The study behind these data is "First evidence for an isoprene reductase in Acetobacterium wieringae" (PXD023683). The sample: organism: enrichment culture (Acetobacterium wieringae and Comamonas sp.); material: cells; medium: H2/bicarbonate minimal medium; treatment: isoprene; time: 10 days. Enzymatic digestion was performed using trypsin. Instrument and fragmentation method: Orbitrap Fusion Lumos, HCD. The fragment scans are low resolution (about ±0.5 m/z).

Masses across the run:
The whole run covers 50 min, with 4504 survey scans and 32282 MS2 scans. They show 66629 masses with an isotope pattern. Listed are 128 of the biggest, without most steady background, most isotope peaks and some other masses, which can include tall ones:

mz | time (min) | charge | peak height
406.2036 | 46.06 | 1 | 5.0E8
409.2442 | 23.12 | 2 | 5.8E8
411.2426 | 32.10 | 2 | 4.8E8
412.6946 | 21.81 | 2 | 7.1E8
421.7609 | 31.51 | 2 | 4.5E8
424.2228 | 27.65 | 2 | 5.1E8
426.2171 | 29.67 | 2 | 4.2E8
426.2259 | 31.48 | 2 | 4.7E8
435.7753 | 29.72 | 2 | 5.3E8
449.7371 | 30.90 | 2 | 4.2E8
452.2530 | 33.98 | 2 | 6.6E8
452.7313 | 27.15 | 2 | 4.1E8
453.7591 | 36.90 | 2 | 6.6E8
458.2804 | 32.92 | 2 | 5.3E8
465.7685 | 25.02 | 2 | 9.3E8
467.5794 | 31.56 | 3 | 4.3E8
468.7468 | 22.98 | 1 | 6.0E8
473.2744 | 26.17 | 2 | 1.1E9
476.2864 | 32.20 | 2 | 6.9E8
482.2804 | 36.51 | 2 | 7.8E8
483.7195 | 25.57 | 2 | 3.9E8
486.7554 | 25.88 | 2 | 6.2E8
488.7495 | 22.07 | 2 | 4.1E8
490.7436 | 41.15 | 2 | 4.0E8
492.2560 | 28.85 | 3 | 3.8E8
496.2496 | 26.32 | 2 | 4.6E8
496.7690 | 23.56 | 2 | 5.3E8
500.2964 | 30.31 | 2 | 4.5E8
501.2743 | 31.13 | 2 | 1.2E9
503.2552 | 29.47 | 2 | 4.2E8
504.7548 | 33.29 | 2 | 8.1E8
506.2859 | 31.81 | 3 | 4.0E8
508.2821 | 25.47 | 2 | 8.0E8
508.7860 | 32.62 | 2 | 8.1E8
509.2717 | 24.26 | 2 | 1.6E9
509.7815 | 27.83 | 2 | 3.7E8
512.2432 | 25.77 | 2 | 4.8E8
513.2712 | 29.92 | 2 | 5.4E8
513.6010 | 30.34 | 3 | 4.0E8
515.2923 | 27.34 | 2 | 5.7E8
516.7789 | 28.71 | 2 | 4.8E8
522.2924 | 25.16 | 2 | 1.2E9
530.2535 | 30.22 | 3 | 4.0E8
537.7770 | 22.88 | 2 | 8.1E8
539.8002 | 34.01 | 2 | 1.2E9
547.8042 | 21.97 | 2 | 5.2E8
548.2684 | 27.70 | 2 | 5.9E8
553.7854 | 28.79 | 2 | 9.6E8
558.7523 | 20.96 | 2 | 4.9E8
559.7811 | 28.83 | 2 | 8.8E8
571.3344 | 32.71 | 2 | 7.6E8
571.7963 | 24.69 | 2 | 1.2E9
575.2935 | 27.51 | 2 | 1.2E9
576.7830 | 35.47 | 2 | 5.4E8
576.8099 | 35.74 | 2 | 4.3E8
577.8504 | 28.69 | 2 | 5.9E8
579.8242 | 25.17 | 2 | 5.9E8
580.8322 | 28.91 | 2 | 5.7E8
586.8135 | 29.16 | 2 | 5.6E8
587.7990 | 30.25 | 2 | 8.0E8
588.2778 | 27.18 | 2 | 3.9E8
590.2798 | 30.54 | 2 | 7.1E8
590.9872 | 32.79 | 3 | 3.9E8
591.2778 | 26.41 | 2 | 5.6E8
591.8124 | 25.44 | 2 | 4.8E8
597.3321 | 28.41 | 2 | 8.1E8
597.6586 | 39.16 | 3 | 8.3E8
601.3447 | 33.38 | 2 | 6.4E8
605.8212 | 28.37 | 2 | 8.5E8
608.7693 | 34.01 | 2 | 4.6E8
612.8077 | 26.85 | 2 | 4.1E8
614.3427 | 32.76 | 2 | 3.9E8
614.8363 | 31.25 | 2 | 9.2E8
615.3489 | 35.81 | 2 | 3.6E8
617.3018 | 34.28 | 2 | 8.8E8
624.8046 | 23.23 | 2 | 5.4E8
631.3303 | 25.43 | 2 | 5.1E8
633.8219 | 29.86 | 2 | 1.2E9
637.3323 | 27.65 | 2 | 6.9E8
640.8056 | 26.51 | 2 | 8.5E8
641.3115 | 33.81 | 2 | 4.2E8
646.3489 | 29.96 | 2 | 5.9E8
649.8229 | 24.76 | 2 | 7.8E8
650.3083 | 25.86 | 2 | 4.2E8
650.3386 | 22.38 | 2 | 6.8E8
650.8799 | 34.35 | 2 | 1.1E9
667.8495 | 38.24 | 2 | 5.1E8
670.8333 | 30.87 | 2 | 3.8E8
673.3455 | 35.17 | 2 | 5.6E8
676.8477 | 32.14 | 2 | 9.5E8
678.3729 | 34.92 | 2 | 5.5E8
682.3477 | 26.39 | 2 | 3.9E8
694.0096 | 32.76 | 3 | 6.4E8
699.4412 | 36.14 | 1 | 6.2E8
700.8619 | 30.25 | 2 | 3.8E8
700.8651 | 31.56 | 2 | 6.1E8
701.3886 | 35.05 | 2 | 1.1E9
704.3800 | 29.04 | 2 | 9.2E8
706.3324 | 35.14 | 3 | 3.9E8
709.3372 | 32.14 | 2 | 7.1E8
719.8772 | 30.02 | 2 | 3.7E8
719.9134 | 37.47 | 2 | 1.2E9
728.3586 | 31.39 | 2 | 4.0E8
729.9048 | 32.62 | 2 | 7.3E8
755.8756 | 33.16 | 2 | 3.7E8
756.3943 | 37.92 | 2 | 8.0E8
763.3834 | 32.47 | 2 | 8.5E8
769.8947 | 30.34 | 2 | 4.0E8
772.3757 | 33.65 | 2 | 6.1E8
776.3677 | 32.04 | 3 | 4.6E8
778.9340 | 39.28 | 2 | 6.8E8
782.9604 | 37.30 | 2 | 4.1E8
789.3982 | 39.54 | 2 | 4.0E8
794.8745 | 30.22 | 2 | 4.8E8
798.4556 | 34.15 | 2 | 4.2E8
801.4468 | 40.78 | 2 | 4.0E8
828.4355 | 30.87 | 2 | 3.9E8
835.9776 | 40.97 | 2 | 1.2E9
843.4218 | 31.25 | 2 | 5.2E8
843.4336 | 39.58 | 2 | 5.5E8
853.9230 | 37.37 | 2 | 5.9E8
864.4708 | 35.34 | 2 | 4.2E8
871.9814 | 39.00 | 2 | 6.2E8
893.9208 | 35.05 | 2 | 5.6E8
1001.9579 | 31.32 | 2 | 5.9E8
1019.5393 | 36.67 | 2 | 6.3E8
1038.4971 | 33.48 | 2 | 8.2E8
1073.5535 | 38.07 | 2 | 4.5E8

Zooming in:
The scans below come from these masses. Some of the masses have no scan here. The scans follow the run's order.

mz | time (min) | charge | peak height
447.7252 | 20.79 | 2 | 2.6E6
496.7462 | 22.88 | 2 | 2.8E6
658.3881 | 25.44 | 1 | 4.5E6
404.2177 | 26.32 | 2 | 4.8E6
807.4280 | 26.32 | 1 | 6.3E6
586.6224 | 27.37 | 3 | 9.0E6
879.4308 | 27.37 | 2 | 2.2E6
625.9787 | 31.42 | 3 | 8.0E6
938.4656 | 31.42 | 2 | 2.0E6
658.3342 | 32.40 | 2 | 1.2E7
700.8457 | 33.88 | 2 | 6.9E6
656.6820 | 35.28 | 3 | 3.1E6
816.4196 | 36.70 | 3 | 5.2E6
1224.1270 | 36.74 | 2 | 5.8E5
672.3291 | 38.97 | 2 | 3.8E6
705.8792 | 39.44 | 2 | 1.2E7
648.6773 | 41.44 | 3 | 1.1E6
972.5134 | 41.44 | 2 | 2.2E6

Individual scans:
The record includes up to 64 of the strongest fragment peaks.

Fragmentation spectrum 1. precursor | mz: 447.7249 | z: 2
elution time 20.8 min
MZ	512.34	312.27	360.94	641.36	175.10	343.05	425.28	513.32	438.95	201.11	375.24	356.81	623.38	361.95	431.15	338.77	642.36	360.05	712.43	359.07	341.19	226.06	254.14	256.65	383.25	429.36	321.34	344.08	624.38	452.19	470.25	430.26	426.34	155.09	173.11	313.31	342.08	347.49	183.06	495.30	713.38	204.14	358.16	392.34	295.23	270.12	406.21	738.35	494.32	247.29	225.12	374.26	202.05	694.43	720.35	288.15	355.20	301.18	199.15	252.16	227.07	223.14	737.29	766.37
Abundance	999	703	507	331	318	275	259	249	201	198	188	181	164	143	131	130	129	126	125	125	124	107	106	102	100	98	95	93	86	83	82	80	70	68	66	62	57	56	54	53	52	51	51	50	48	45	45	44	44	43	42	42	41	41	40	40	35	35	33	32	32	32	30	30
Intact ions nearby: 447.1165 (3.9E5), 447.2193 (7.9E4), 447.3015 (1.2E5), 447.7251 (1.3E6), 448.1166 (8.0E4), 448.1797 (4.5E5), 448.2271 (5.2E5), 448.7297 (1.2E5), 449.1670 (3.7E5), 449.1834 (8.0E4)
Best candidate: unassigned

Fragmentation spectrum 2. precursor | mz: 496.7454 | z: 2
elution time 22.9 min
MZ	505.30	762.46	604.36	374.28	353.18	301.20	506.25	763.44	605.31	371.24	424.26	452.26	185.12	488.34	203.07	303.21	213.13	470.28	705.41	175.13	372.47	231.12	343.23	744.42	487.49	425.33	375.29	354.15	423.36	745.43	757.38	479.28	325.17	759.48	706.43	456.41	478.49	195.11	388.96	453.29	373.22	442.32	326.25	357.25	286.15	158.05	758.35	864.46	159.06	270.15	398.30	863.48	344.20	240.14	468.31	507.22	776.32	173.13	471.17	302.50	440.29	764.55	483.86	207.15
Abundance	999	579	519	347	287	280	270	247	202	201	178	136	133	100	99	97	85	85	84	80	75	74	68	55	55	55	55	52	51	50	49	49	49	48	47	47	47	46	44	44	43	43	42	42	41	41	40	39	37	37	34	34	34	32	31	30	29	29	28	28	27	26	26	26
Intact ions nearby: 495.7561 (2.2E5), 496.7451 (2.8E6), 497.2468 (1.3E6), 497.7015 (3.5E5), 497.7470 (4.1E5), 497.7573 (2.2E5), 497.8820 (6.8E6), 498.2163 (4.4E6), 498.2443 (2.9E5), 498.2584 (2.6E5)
Best candidate: ETGTVMAQR
Confidence in the match: near certain, 99%
Fragment assignments:
mz,ion
175.13,y(1)
303.21,y(2)
374.28,y(3)
505.30,y(4)
604.36,y(5)
705.41,y(6)
353.18,y(6)^2+
762.46,y(7)
863.48,y(8)
231.12,b(2)
286.15,y(2)-NH3
357.25,y(3)-NH3
744.42,y(7)-H2O
213.13,b(2)-H2O
270.15,b(3)-H2O
371.24,b(4)-H2O
470.28,b(5)-H2O
203.07,a(2)
375.29,y(3) iso1
471.17,b(5)-H2O iso1
506.25,y(4) iso1
605.31,y(5) iso1
706.43,y(6) iso1
763.44,y(7) iso1

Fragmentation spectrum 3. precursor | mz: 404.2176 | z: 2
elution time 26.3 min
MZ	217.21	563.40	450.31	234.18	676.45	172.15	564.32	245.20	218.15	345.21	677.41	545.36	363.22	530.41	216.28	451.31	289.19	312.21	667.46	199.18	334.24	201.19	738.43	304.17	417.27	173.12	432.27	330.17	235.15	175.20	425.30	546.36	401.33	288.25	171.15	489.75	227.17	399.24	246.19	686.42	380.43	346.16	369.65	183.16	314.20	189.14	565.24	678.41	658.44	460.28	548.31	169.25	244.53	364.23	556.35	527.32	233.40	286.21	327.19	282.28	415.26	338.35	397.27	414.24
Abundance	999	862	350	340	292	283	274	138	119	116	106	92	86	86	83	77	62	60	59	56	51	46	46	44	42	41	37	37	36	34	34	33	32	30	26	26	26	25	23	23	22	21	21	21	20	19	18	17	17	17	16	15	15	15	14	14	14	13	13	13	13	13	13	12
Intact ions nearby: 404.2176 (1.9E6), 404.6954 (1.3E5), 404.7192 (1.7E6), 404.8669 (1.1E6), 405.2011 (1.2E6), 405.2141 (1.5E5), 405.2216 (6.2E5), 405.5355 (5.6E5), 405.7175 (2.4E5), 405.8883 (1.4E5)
Best candidate: MILSESK
Confidence in the match: very likely, 90%
Fragment assignments:
mz,ion
234.18,y(2)
363.22,y(3)
450.31,y(4)
563.40,y(5)
676.45,y(6)
245.20,b(2)
216.28,y(2)-H2O
345.21,y(3)-H2O
432.27,y(4)-H2O
545.36,y(5)-H2O
227.17,b(2)-H2O
217.21,a(2)
417.27,a(4)
364.23,y(3) iso1
451.31,y(4) iso1
564.32,y(5) iso1
677.41,y(6) iso1

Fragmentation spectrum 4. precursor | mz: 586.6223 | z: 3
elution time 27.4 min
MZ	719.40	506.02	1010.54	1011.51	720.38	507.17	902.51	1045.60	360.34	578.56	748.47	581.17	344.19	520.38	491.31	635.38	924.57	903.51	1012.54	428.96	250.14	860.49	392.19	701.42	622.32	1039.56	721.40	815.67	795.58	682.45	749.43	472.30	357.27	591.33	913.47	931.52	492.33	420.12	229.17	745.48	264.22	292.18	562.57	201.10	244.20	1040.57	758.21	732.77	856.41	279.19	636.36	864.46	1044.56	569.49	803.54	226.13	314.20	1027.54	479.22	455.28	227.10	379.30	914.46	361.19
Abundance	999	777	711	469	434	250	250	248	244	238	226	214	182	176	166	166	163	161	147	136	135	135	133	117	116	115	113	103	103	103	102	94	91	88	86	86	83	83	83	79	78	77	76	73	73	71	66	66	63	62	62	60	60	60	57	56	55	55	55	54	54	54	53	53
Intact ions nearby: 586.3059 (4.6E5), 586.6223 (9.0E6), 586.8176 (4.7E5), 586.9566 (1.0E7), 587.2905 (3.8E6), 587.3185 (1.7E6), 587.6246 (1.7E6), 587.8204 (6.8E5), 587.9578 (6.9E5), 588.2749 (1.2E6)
Best candidate: KDIDYIPGHPMAGSEK
Confidence in the match: near certain, 99%
Fragment assignments:
mz,ion
491.31,y(5)
622.32,y(6)
719.40,y(7)
360.34,y(7)^2+
856.41,y(8)
428.96,y(8)^2+
913.47,y(9)
1010.54,y(10)
506.02,y(10)^2+
562.57,y(11)^2+
758.21,y(14)^2+
815.67,y(15)^2+
244.20,b(2)
357.27,b(3)
472.30,b(4)
635.38,b(5)
748.47,b(6)
902.51,b(8)
1039.56,b(9)
520.38,b(9)^2+
226.13,b(2)-H2O
455.28,b(4)-NH3
701.42,y(13)^2+ or y(7)-H2O
636.36,b(5) iso1
720.38,y(7) iso1
749.43,b(6) iso1
903.51,b(8) iso1
914.46,y(9) iso1
1011.51,y(10) iso1
1040.57,b(9) iso1

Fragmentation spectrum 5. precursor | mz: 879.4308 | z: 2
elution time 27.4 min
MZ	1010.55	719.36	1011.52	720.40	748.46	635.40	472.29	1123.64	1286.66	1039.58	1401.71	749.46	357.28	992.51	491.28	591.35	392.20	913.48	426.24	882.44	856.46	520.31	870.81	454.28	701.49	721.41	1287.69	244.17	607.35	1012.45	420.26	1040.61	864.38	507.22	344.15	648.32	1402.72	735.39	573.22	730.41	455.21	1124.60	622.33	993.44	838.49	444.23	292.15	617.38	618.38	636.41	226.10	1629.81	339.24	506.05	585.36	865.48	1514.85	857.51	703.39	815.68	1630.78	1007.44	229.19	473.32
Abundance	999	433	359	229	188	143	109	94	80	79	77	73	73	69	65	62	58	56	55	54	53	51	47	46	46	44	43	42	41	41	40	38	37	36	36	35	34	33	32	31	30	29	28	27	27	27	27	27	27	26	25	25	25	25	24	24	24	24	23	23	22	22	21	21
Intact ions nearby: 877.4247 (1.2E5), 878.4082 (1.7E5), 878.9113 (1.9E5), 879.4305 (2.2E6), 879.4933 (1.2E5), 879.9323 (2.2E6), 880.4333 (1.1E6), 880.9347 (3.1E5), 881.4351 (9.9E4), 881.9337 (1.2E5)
Same neutral mass as scan 4, at another charge and at about the same time. Recurring here: that scan's b(6), b(9), y(5), y(6), y(7), y(8), y(9) and y(10).
Best candidate: KDIDYIPGHPMAGSEK
Confidence in the match: near certain, 99%
Fragment assignments:
mz,ion
420.26,y(4)
491.28,y(5)
622.33,y(6)
719.36,y(7)
856.46,y(8)
913.48,y(9)
1010.55,y(10)
1123.64,y(11)
1286.66,y(12)
1401.71,y(13)
1514.85,y(14)
1629.81,y(15)
244.17,b(2)
357.28,b(3)
472.29,b(4)
635.40,b(5)
748.46,b(6)
1039.58,b(9)
838.49,y(8)-H2O
992.51,y(10)-H2O
226.10,b(2)-H2O
339.24,b(3)-H2O
454.28,b(4)-H2O
617.38,b(5)-H2O
730.41,b(6)-H2O
444.23,a(4)
607.35,a(5)
636.41,b(5) iso1
749.46,b(6) iso1
857.51,y(8) iso1
1011.52,y(10) iso1
1040.61,b(9) iso1
1124.60,y(11) iso1
1287.69,y(12) iso1
1402.72,y(13) iso1
1630.78,y(15) iso1

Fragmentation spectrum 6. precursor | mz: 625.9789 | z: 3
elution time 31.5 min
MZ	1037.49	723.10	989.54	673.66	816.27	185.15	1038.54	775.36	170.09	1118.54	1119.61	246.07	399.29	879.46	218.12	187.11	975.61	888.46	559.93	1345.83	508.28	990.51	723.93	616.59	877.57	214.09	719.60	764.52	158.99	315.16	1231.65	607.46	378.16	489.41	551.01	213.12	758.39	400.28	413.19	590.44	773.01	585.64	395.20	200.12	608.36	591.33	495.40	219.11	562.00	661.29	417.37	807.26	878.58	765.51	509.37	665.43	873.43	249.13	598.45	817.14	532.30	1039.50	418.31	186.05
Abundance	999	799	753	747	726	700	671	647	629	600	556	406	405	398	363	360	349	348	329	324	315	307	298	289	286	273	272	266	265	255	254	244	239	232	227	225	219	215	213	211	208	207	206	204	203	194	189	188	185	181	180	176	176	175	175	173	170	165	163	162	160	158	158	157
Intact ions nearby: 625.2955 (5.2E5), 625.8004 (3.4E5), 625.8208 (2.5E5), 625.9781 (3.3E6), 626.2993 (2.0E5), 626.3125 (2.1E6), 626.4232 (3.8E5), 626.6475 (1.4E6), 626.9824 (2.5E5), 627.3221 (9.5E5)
Best candidate: NMSVVNIETINEDNRK
Confidence in the match: near certain, 99%
Fragment assignments:
mz,ion
417.37,y(3)
532.30,y(4)
661.29,y(5)
775.36,y(6)
888.46,y(7)
989.54,y(8)
495.40,y(8)^2+
1118.54,y(9)
559.93,y(9)^2+
1231.65,y(10)
616.59,y(10)^2+
673.66,y(11)^2+
723.10,y(12)^2+
816.27,y(14)^2+
246.07,b(2)
758.39,b(7)
399.29,y(3)-H2O
607.46,y(10)-H2O^2+
315.16,b(3)-H2O
218.12,a(2)
990.51,y(8) iso1

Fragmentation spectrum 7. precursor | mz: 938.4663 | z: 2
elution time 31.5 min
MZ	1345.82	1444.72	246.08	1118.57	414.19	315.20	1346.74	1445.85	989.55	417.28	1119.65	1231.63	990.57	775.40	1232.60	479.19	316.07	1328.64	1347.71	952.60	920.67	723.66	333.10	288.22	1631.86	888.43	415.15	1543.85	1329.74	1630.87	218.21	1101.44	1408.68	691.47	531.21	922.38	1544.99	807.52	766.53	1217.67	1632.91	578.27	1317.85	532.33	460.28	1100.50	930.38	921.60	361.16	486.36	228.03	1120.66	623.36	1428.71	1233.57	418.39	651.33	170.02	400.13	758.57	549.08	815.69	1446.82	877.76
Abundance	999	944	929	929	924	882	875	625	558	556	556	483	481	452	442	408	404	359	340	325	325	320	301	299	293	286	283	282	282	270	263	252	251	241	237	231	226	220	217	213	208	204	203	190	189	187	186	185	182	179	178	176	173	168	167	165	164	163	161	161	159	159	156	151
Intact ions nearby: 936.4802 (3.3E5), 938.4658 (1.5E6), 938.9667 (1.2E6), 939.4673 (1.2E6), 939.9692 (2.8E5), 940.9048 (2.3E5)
The same neutral mass as scan 6, in a different charge state and at about the same time. Recurring here: that scan's b(2), y(3), y(4), y(6), y(7), y(8), y(9) and y(10).
Best candidate: NMSVVNIETINEDNRK
Confidence in the match: near certain, 99%
Fragment assignments:
mz,ion
417.28,y(3)
532.33,y(4)
775.40,y(6)
888.43,y(7)
989.55,y(8)
1118.57,y(9)
1231.63,y(10)
1345.82,y(11)
1444.72,y(12)
1543.85,y(13)
1630.87,y(14)
246.08,b(2)
333.10,b(3)
531.21,b(5)
486.36,y(8)-H2O^2+
1100.50,y(9)-H2O
1328.64,y(11)-NH3
228.03,b(2)-H2O
315.20,b(3)-H2O
414.19,b(4)-H2O
218.21,a(2)
1101.44,b(10) or y(9)-NH3
418.39,y(3) iso1
1119.65,y(9) iso1
1232.60,y(10) iso1
1329.74,y(11)-NH3 iso1
1346.74,y(11) iso1
1445.85,y(12) iso1
1544.99,y(13) iso1
1631.86,y(14) iso1

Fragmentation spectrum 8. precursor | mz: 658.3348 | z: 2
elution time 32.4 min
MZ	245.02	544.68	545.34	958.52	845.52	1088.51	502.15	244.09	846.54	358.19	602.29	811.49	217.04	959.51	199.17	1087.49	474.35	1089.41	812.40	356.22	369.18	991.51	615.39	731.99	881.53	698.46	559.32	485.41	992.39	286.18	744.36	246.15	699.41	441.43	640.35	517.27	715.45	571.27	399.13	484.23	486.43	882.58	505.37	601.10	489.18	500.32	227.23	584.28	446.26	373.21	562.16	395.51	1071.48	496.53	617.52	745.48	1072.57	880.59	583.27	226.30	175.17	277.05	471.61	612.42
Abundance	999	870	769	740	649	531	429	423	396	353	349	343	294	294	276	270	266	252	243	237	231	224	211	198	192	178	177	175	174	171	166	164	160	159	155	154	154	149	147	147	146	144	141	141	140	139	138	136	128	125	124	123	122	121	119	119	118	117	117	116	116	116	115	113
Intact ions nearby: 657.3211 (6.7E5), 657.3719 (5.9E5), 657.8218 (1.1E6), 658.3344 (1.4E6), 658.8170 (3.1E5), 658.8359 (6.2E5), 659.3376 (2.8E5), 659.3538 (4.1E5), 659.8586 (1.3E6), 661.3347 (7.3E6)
Best candidate: DEILTEEELPK
Confidence in the match: near certain, 98%
Fragment assignments:
mz,ion
244.09,y(2)
615.39,y(5)
744.36,y(6)
845.52,y(7)
958.52,y(8)
1071.48,y(9)
601.10,y(10)^2+
245.02,b(2)
358.19,b(3)
217.04,a(2)
227.23,b(2)-H2O or y(2)-NH3
846.54,y(7) iso1

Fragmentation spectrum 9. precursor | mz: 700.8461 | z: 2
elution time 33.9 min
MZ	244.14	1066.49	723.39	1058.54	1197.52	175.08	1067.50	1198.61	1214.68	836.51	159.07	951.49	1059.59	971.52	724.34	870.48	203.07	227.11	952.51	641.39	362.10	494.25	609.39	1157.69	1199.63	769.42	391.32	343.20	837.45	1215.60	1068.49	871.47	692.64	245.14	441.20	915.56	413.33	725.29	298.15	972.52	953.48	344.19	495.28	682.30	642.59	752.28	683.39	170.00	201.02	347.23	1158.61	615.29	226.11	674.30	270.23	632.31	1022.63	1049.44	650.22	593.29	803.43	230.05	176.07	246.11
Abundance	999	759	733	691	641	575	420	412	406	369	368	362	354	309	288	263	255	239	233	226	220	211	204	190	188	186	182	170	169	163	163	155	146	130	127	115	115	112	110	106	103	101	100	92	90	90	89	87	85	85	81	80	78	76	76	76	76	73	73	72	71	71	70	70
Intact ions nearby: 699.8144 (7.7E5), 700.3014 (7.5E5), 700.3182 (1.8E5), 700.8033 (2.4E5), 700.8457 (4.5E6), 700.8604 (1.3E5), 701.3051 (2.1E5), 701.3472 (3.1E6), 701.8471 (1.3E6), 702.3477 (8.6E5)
Best candidate: WGVSTTQSYFPK
Confidence in the match: near certain, 99%
Fragment assignments:
mz,ion
391.32,y(3)
641.39,y(5)
769.42,y(6)
870.48,y(7)
971.52,y(8)
1058.54,y(9)
1157.69,y(10)
1214.68,y(11)
343.20,b(3)
632.31,b(6)
226.11,b(2)-H2O
615.29,b(6)-NH3
227.11,y(2)-NH3 or b(2)-NH3
244.14,b(2) or y(2)
871.47,y(7) iso1
972.52,y(8) iso1
1059.59,y(9) iso1
1158.61,y(10) iso1
1215.60,y(11) iso1

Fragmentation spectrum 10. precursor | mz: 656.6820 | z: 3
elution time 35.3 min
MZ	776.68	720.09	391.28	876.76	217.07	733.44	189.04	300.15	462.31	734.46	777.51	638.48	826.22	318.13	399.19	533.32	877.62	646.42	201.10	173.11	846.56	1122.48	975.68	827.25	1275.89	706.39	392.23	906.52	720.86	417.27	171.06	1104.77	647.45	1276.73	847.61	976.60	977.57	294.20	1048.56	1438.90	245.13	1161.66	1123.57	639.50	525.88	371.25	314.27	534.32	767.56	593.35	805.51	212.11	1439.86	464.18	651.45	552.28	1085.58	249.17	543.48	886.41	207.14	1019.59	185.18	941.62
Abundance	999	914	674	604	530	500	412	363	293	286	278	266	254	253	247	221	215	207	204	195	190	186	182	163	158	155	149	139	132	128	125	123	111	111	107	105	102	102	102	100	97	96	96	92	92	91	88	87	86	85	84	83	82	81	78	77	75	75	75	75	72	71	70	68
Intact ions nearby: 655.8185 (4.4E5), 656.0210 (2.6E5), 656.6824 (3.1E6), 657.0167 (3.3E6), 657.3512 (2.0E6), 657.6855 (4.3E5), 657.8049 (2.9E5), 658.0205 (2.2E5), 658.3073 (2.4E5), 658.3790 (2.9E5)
Best candidate: SETVIYGDKEISLAAPFK
Confidence in the match: near certain, 99%
Fragment assignments:
mz,ion
294.20,y(2)
391.28,y(3)
462.31,y(4)
533.32,y(5)
646.42,y(6)
733.44,y(7)
846.56,y(8)
975.68,y(9)
552.28,y(10)^2+
638.48,y(12)^2+
1438.90,y(13)
720.09,y(13)^2+
776.68,y(14)^2+
826.22,y(15)^2+
876.76,y(16)^2+
217.07,b(2)
318.13,b(3)
417.27,b(4)
1122.48,b(10)
1085.58,y(10)-H2O
543.48,y(10)-H2O^2+
767.56,y(14)-H2O^2+
300.15,b(3)-H2O
399.19,b(4)-H2O
189.04,a(2)
392.23,y(3) iso1
534.32,y(5) iso1
647.45,y(6) iso1
734.46,y(7) iso1
847.61,y(8) iso1
976.60,y(9) iso1
1123.57,b(10) iso1
1439.86,y(13) iso1

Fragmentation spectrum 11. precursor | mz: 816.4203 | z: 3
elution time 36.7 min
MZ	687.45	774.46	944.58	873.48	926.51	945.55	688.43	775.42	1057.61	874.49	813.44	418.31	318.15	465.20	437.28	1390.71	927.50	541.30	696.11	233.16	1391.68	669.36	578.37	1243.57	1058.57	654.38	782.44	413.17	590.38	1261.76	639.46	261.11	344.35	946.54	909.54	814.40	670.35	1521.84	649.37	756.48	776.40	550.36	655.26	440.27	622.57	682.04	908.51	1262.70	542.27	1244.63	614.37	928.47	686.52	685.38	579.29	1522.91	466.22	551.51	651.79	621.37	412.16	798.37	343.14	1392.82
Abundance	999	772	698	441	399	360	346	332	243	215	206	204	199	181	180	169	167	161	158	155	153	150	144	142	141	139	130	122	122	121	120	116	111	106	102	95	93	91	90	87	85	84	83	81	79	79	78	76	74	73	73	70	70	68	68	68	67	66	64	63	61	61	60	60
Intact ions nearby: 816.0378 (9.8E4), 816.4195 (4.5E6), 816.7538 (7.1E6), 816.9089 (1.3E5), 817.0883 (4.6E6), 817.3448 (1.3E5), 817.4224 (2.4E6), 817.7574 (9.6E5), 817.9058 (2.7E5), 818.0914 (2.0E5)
Best candidate: GSKPDEAQIPYGFIAVSPGDGLTK
Confidence in the match: near certain, 99%
Fragment assignments:
mz,ion
418.31,y(4)
590.38,y(6)
687.45,y(7)
774.46,y(8)
873.48,y(9)
437.28,y(9)^2+
944.58,y(10)
1057.61,y(11)
1261.76,y(13)
1521.84,y(15)
614.37,b(6)
685.38,b(7)
813.44,b(8)
926.51,b(9)
1243.57,b(12)
1390.71,b(13)
696.11,b(13)^2+
669.36,y(7)-H2O
756.48,y(8)-H2O
344.35,y(7)^2+ or y(3)-NH3
688.43,y(7) iso1
775.42,y(8) iso1
814.40,b(8) iso1
874.49,y(9) iso1
945.55,y(10) iso1
1058.57,y(11) iso1
1244.63,b(12) iso1
1262.70,y(13) iso1
1391.68,b(13) iso1
1522.91,y(15) iso1

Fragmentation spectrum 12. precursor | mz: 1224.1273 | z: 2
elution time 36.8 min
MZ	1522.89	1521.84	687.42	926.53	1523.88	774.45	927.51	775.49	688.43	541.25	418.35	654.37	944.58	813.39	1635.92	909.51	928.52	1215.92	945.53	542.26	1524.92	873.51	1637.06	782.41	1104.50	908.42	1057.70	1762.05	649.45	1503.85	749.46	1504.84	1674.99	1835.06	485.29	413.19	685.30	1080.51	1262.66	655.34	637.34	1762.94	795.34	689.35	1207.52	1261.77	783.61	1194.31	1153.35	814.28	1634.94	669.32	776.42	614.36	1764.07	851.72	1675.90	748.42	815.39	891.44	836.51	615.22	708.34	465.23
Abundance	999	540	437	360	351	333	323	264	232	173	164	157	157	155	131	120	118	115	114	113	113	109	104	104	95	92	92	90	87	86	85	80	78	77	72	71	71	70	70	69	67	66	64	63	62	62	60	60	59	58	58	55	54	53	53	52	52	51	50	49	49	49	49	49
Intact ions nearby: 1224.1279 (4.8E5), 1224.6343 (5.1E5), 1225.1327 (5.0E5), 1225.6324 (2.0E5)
The same neutral mass as scan 11, at another charge and at about the same time. The peaks in common include scan 11's y(4), y(7), y(8), y(9), y(10), y(11), y(13) and y(15).
Best candidate: GSKPDEAQIPYGFIAVSPGDGLTK
Confidence in the match: near certain, 99%
Fragment assignments:
mz,ion
418.35,y(4)
687.42,y(7)
774.45,y(8)
873.51,y(9)
944.58,y(10)
1057.70,y(11)
1261.77,y(13)
1521.84,y(15)
1634.94,y(16)
485.29,b(5)
614.36,b(6)
685.30,b(7)
813.39,b(8)
926.53,b(9)
669.32,y(7)-H2O
795.34,b(8)-H2O
908.42,b(9)-H2O
909.51,b(9)-NH3
1503.85,b(14) or y(15)-H2O
1215.92,precursor-NH3^2+
688.43,y(7) iso1
814.28,b(8) iso1
945.53,y(10) iso1

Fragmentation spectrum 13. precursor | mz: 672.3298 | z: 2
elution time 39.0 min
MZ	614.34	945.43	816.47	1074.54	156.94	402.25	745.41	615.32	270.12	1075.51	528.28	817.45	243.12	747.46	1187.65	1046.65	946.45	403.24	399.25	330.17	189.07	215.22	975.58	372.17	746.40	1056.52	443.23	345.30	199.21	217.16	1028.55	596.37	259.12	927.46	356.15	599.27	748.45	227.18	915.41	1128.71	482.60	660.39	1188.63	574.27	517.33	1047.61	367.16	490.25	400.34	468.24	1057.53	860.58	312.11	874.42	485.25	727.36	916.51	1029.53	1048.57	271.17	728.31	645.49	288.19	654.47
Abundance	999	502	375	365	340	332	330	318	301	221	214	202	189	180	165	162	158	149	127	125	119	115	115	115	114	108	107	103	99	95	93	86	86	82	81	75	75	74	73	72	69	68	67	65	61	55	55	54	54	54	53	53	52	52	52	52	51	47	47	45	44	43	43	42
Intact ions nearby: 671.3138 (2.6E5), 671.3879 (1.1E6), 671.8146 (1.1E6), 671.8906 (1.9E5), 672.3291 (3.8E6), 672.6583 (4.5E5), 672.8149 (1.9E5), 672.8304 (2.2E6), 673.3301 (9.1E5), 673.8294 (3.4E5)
Best candidate: (carb)-LLEEAMPDGPTK
Confidence in the match: very likely, 85%
Fragment assignments:
mz,ion
345.30,y(3)
402.25,y(4)
517.33,y(5)
614.34,y(6)
745.41,y(7)
816.47,y(8)
945.43,y(9)
1074.54,y(10)
1187.65,y(11)
156.94,b(1)
270.12,b(2)
399.25,b(3)
528.28,b(4)
599.27,b(5)
596.37,y(6)-H2O
727.36,y(7)-H2O
927.46,y(9)-H2O
1056.52,y(10)-H2O
615.32,y(6) iso1
746.40,y(7) iso1
817.45,y(8) iso1
946.45,y(9) iso1
1075.51,y(10) iso1
1188.63,y(11) iso1

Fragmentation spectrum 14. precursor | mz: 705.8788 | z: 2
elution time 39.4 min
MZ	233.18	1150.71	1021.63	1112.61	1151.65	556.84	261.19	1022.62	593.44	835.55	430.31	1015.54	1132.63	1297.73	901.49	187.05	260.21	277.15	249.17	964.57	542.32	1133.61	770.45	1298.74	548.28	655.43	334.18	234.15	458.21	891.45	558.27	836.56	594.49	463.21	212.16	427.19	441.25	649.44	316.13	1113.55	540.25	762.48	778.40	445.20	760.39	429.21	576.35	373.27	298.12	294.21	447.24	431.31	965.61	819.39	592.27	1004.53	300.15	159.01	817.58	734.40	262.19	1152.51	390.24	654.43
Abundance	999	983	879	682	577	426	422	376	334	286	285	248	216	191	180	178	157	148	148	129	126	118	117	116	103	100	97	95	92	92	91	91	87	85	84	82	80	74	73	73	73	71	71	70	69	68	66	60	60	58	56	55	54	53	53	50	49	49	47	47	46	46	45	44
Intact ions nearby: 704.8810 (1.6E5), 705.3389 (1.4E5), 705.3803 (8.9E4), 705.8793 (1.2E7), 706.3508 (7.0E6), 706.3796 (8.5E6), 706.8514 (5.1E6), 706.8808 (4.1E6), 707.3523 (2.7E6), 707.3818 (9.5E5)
Best candidate: LFEGEELYGILK
Confidence in the match: near certain, 99%
Fragment assignments:
mz,ion
260.21,y(2)
430.31,y(4)
593.44,y(5)
835.55,y(7)
964.57,y(8)
1021.63,y(9)
1150.71,y(10)
1297.73,y(11)
649.44,y(11)^2+
261.19,b(2)
390.24,b(3)
447.24,b(4)
817.58,y(7)-H2O
1004.53,y(9)-NH3
1132.63,y(10)-H2O
429.21,b(4)-H2O
558.27,b(5)-H2O
233.18,a(2)
548.28,a(5)
431.31,y(4) iso1
594.49,y(5) iso1
836.56,y(7) iso1
965.61,y(8) iso1
1022.62,y(9) iso1
1298.74,y(11) iso1

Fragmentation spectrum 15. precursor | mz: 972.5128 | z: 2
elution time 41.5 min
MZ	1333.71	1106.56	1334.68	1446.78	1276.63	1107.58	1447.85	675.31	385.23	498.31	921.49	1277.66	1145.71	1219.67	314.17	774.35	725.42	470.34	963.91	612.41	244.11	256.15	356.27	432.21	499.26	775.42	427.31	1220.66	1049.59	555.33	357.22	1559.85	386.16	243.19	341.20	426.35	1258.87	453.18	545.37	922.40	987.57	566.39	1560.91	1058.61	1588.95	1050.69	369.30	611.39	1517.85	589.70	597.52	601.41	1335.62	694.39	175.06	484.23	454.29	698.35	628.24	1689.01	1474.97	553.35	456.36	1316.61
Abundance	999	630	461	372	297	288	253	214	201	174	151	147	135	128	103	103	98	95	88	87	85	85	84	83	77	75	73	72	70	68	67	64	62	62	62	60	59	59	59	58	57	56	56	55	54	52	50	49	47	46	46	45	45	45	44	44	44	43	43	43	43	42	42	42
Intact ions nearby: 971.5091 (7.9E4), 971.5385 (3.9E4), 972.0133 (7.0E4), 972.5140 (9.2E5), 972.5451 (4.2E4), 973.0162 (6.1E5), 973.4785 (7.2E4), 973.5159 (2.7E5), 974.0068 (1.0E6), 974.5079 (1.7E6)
Best candidate: AAIELLGGIGQFVNEQER
Confidence in the match: near certain, 99%
Fragment assignments:
mz,ion
175.06,y(1)
432.21,y(3)
675.31,y(5)
774.35,y(6)
921.49,y(7)
1049.59,y(8)
1106.56,y(9)
1219.67,y(10)
1276.63,y(11)
1333.71,y(12)
1446.78,y(13)
1559.85,y(14)
1689.01,y(15)
256.15,b(3)
385.23,b(4)
498.31,b(5)
611.39,b(6)
725.42,b(8)
601.41,y(10)-H2O^2+
1316.61,y(12)-NH3
470.34,a(5)
386.16,b(4) iso1
499.26,b(5) iso1
922.40,y(7) iso1
1050.69,y(8) iso1
1107.58,y(9) iso1
1220.66,y(10) iso1
1277.66,y(11) iso1
1334.68,y(12) iso1
1447.85,y(13) iso1
1560.91,y(14) iso1

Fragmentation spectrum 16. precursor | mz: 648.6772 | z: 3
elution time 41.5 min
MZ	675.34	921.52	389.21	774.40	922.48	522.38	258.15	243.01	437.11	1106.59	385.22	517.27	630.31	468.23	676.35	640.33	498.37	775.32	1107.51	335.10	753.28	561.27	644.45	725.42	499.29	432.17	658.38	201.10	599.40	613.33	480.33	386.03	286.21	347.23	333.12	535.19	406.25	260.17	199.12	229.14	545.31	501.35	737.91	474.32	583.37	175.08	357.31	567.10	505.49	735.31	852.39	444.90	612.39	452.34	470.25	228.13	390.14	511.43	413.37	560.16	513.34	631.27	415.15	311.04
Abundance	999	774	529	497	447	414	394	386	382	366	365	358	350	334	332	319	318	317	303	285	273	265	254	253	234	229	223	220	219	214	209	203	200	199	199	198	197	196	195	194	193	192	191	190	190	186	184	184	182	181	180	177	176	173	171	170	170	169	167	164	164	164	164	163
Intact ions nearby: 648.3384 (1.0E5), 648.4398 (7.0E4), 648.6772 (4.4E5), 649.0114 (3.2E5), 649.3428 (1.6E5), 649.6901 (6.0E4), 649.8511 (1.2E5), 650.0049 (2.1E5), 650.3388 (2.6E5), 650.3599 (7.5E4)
Same neutral mass as scan 15, in a different charge state and at about the same time. Shared peaks include scan 15's b(5), b(8), y(1), y(3), y(5), y(6), y(7) and y(9).
Best candidate: AAIELLGGIGQFVNEQER
Confidence in the match: near certain, 99%
Fragment assignments:
mz,ion
175.08,y(1)
432.17,y(3)
561.27,y(4)
675.34,y(5)
774.40,y(6)
921.52,y(7)
1106.59,y(9)
385.22,b(4)
498.37,b(5)
725.42,b(8)
286.21,y(2)-H2O
480.33,b(5)-H2O
228.13,a(3)
583.37,a(6)
658.38,y(12)-H2O^2+ or y(5)-NH3
676.35,y(5) iso1
775.32,y(6) iso1
922.48,y(7) iso1
1107.51,y(9) iso1

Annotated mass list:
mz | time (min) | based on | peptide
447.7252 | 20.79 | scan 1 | unlabelled
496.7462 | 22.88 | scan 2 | ETGTVMAQR
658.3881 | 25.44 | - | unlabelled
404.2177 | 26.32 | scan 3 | MILSESK
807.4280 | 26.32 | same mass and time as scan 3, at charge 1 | MILSESK
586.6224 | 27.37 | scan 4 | KDIDYIPGHPMAGSEK
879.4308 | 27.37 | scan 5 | KDIDYIPGHPMAGSEK
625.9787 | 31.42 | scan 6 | NMSVVNIETINEDNRK
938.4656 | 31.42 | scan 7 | NMSVVNIETINEDNRK
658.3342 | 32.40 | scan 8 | DEILTEEELPK
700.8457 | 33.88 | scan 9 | WGVSTTQSYFPK
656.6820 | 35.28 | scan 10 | SETVIYGDKEISLAAPFK
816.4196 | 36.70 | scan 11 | GSKPDEAQIPYGFIAVSPGDGLTK
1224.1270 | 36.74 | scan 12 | GSKPDEAQIPYGFIAVSPGDGLTK
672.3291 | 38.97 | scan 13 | (carb)-LLEEAMPDGPTK
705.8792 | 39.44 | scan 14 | LFEGEELYGILK
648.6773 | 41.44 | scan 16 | AAIELLGGIGQFVNEQER
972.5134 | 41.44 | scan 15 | AAIELLGGIGQFVNEQER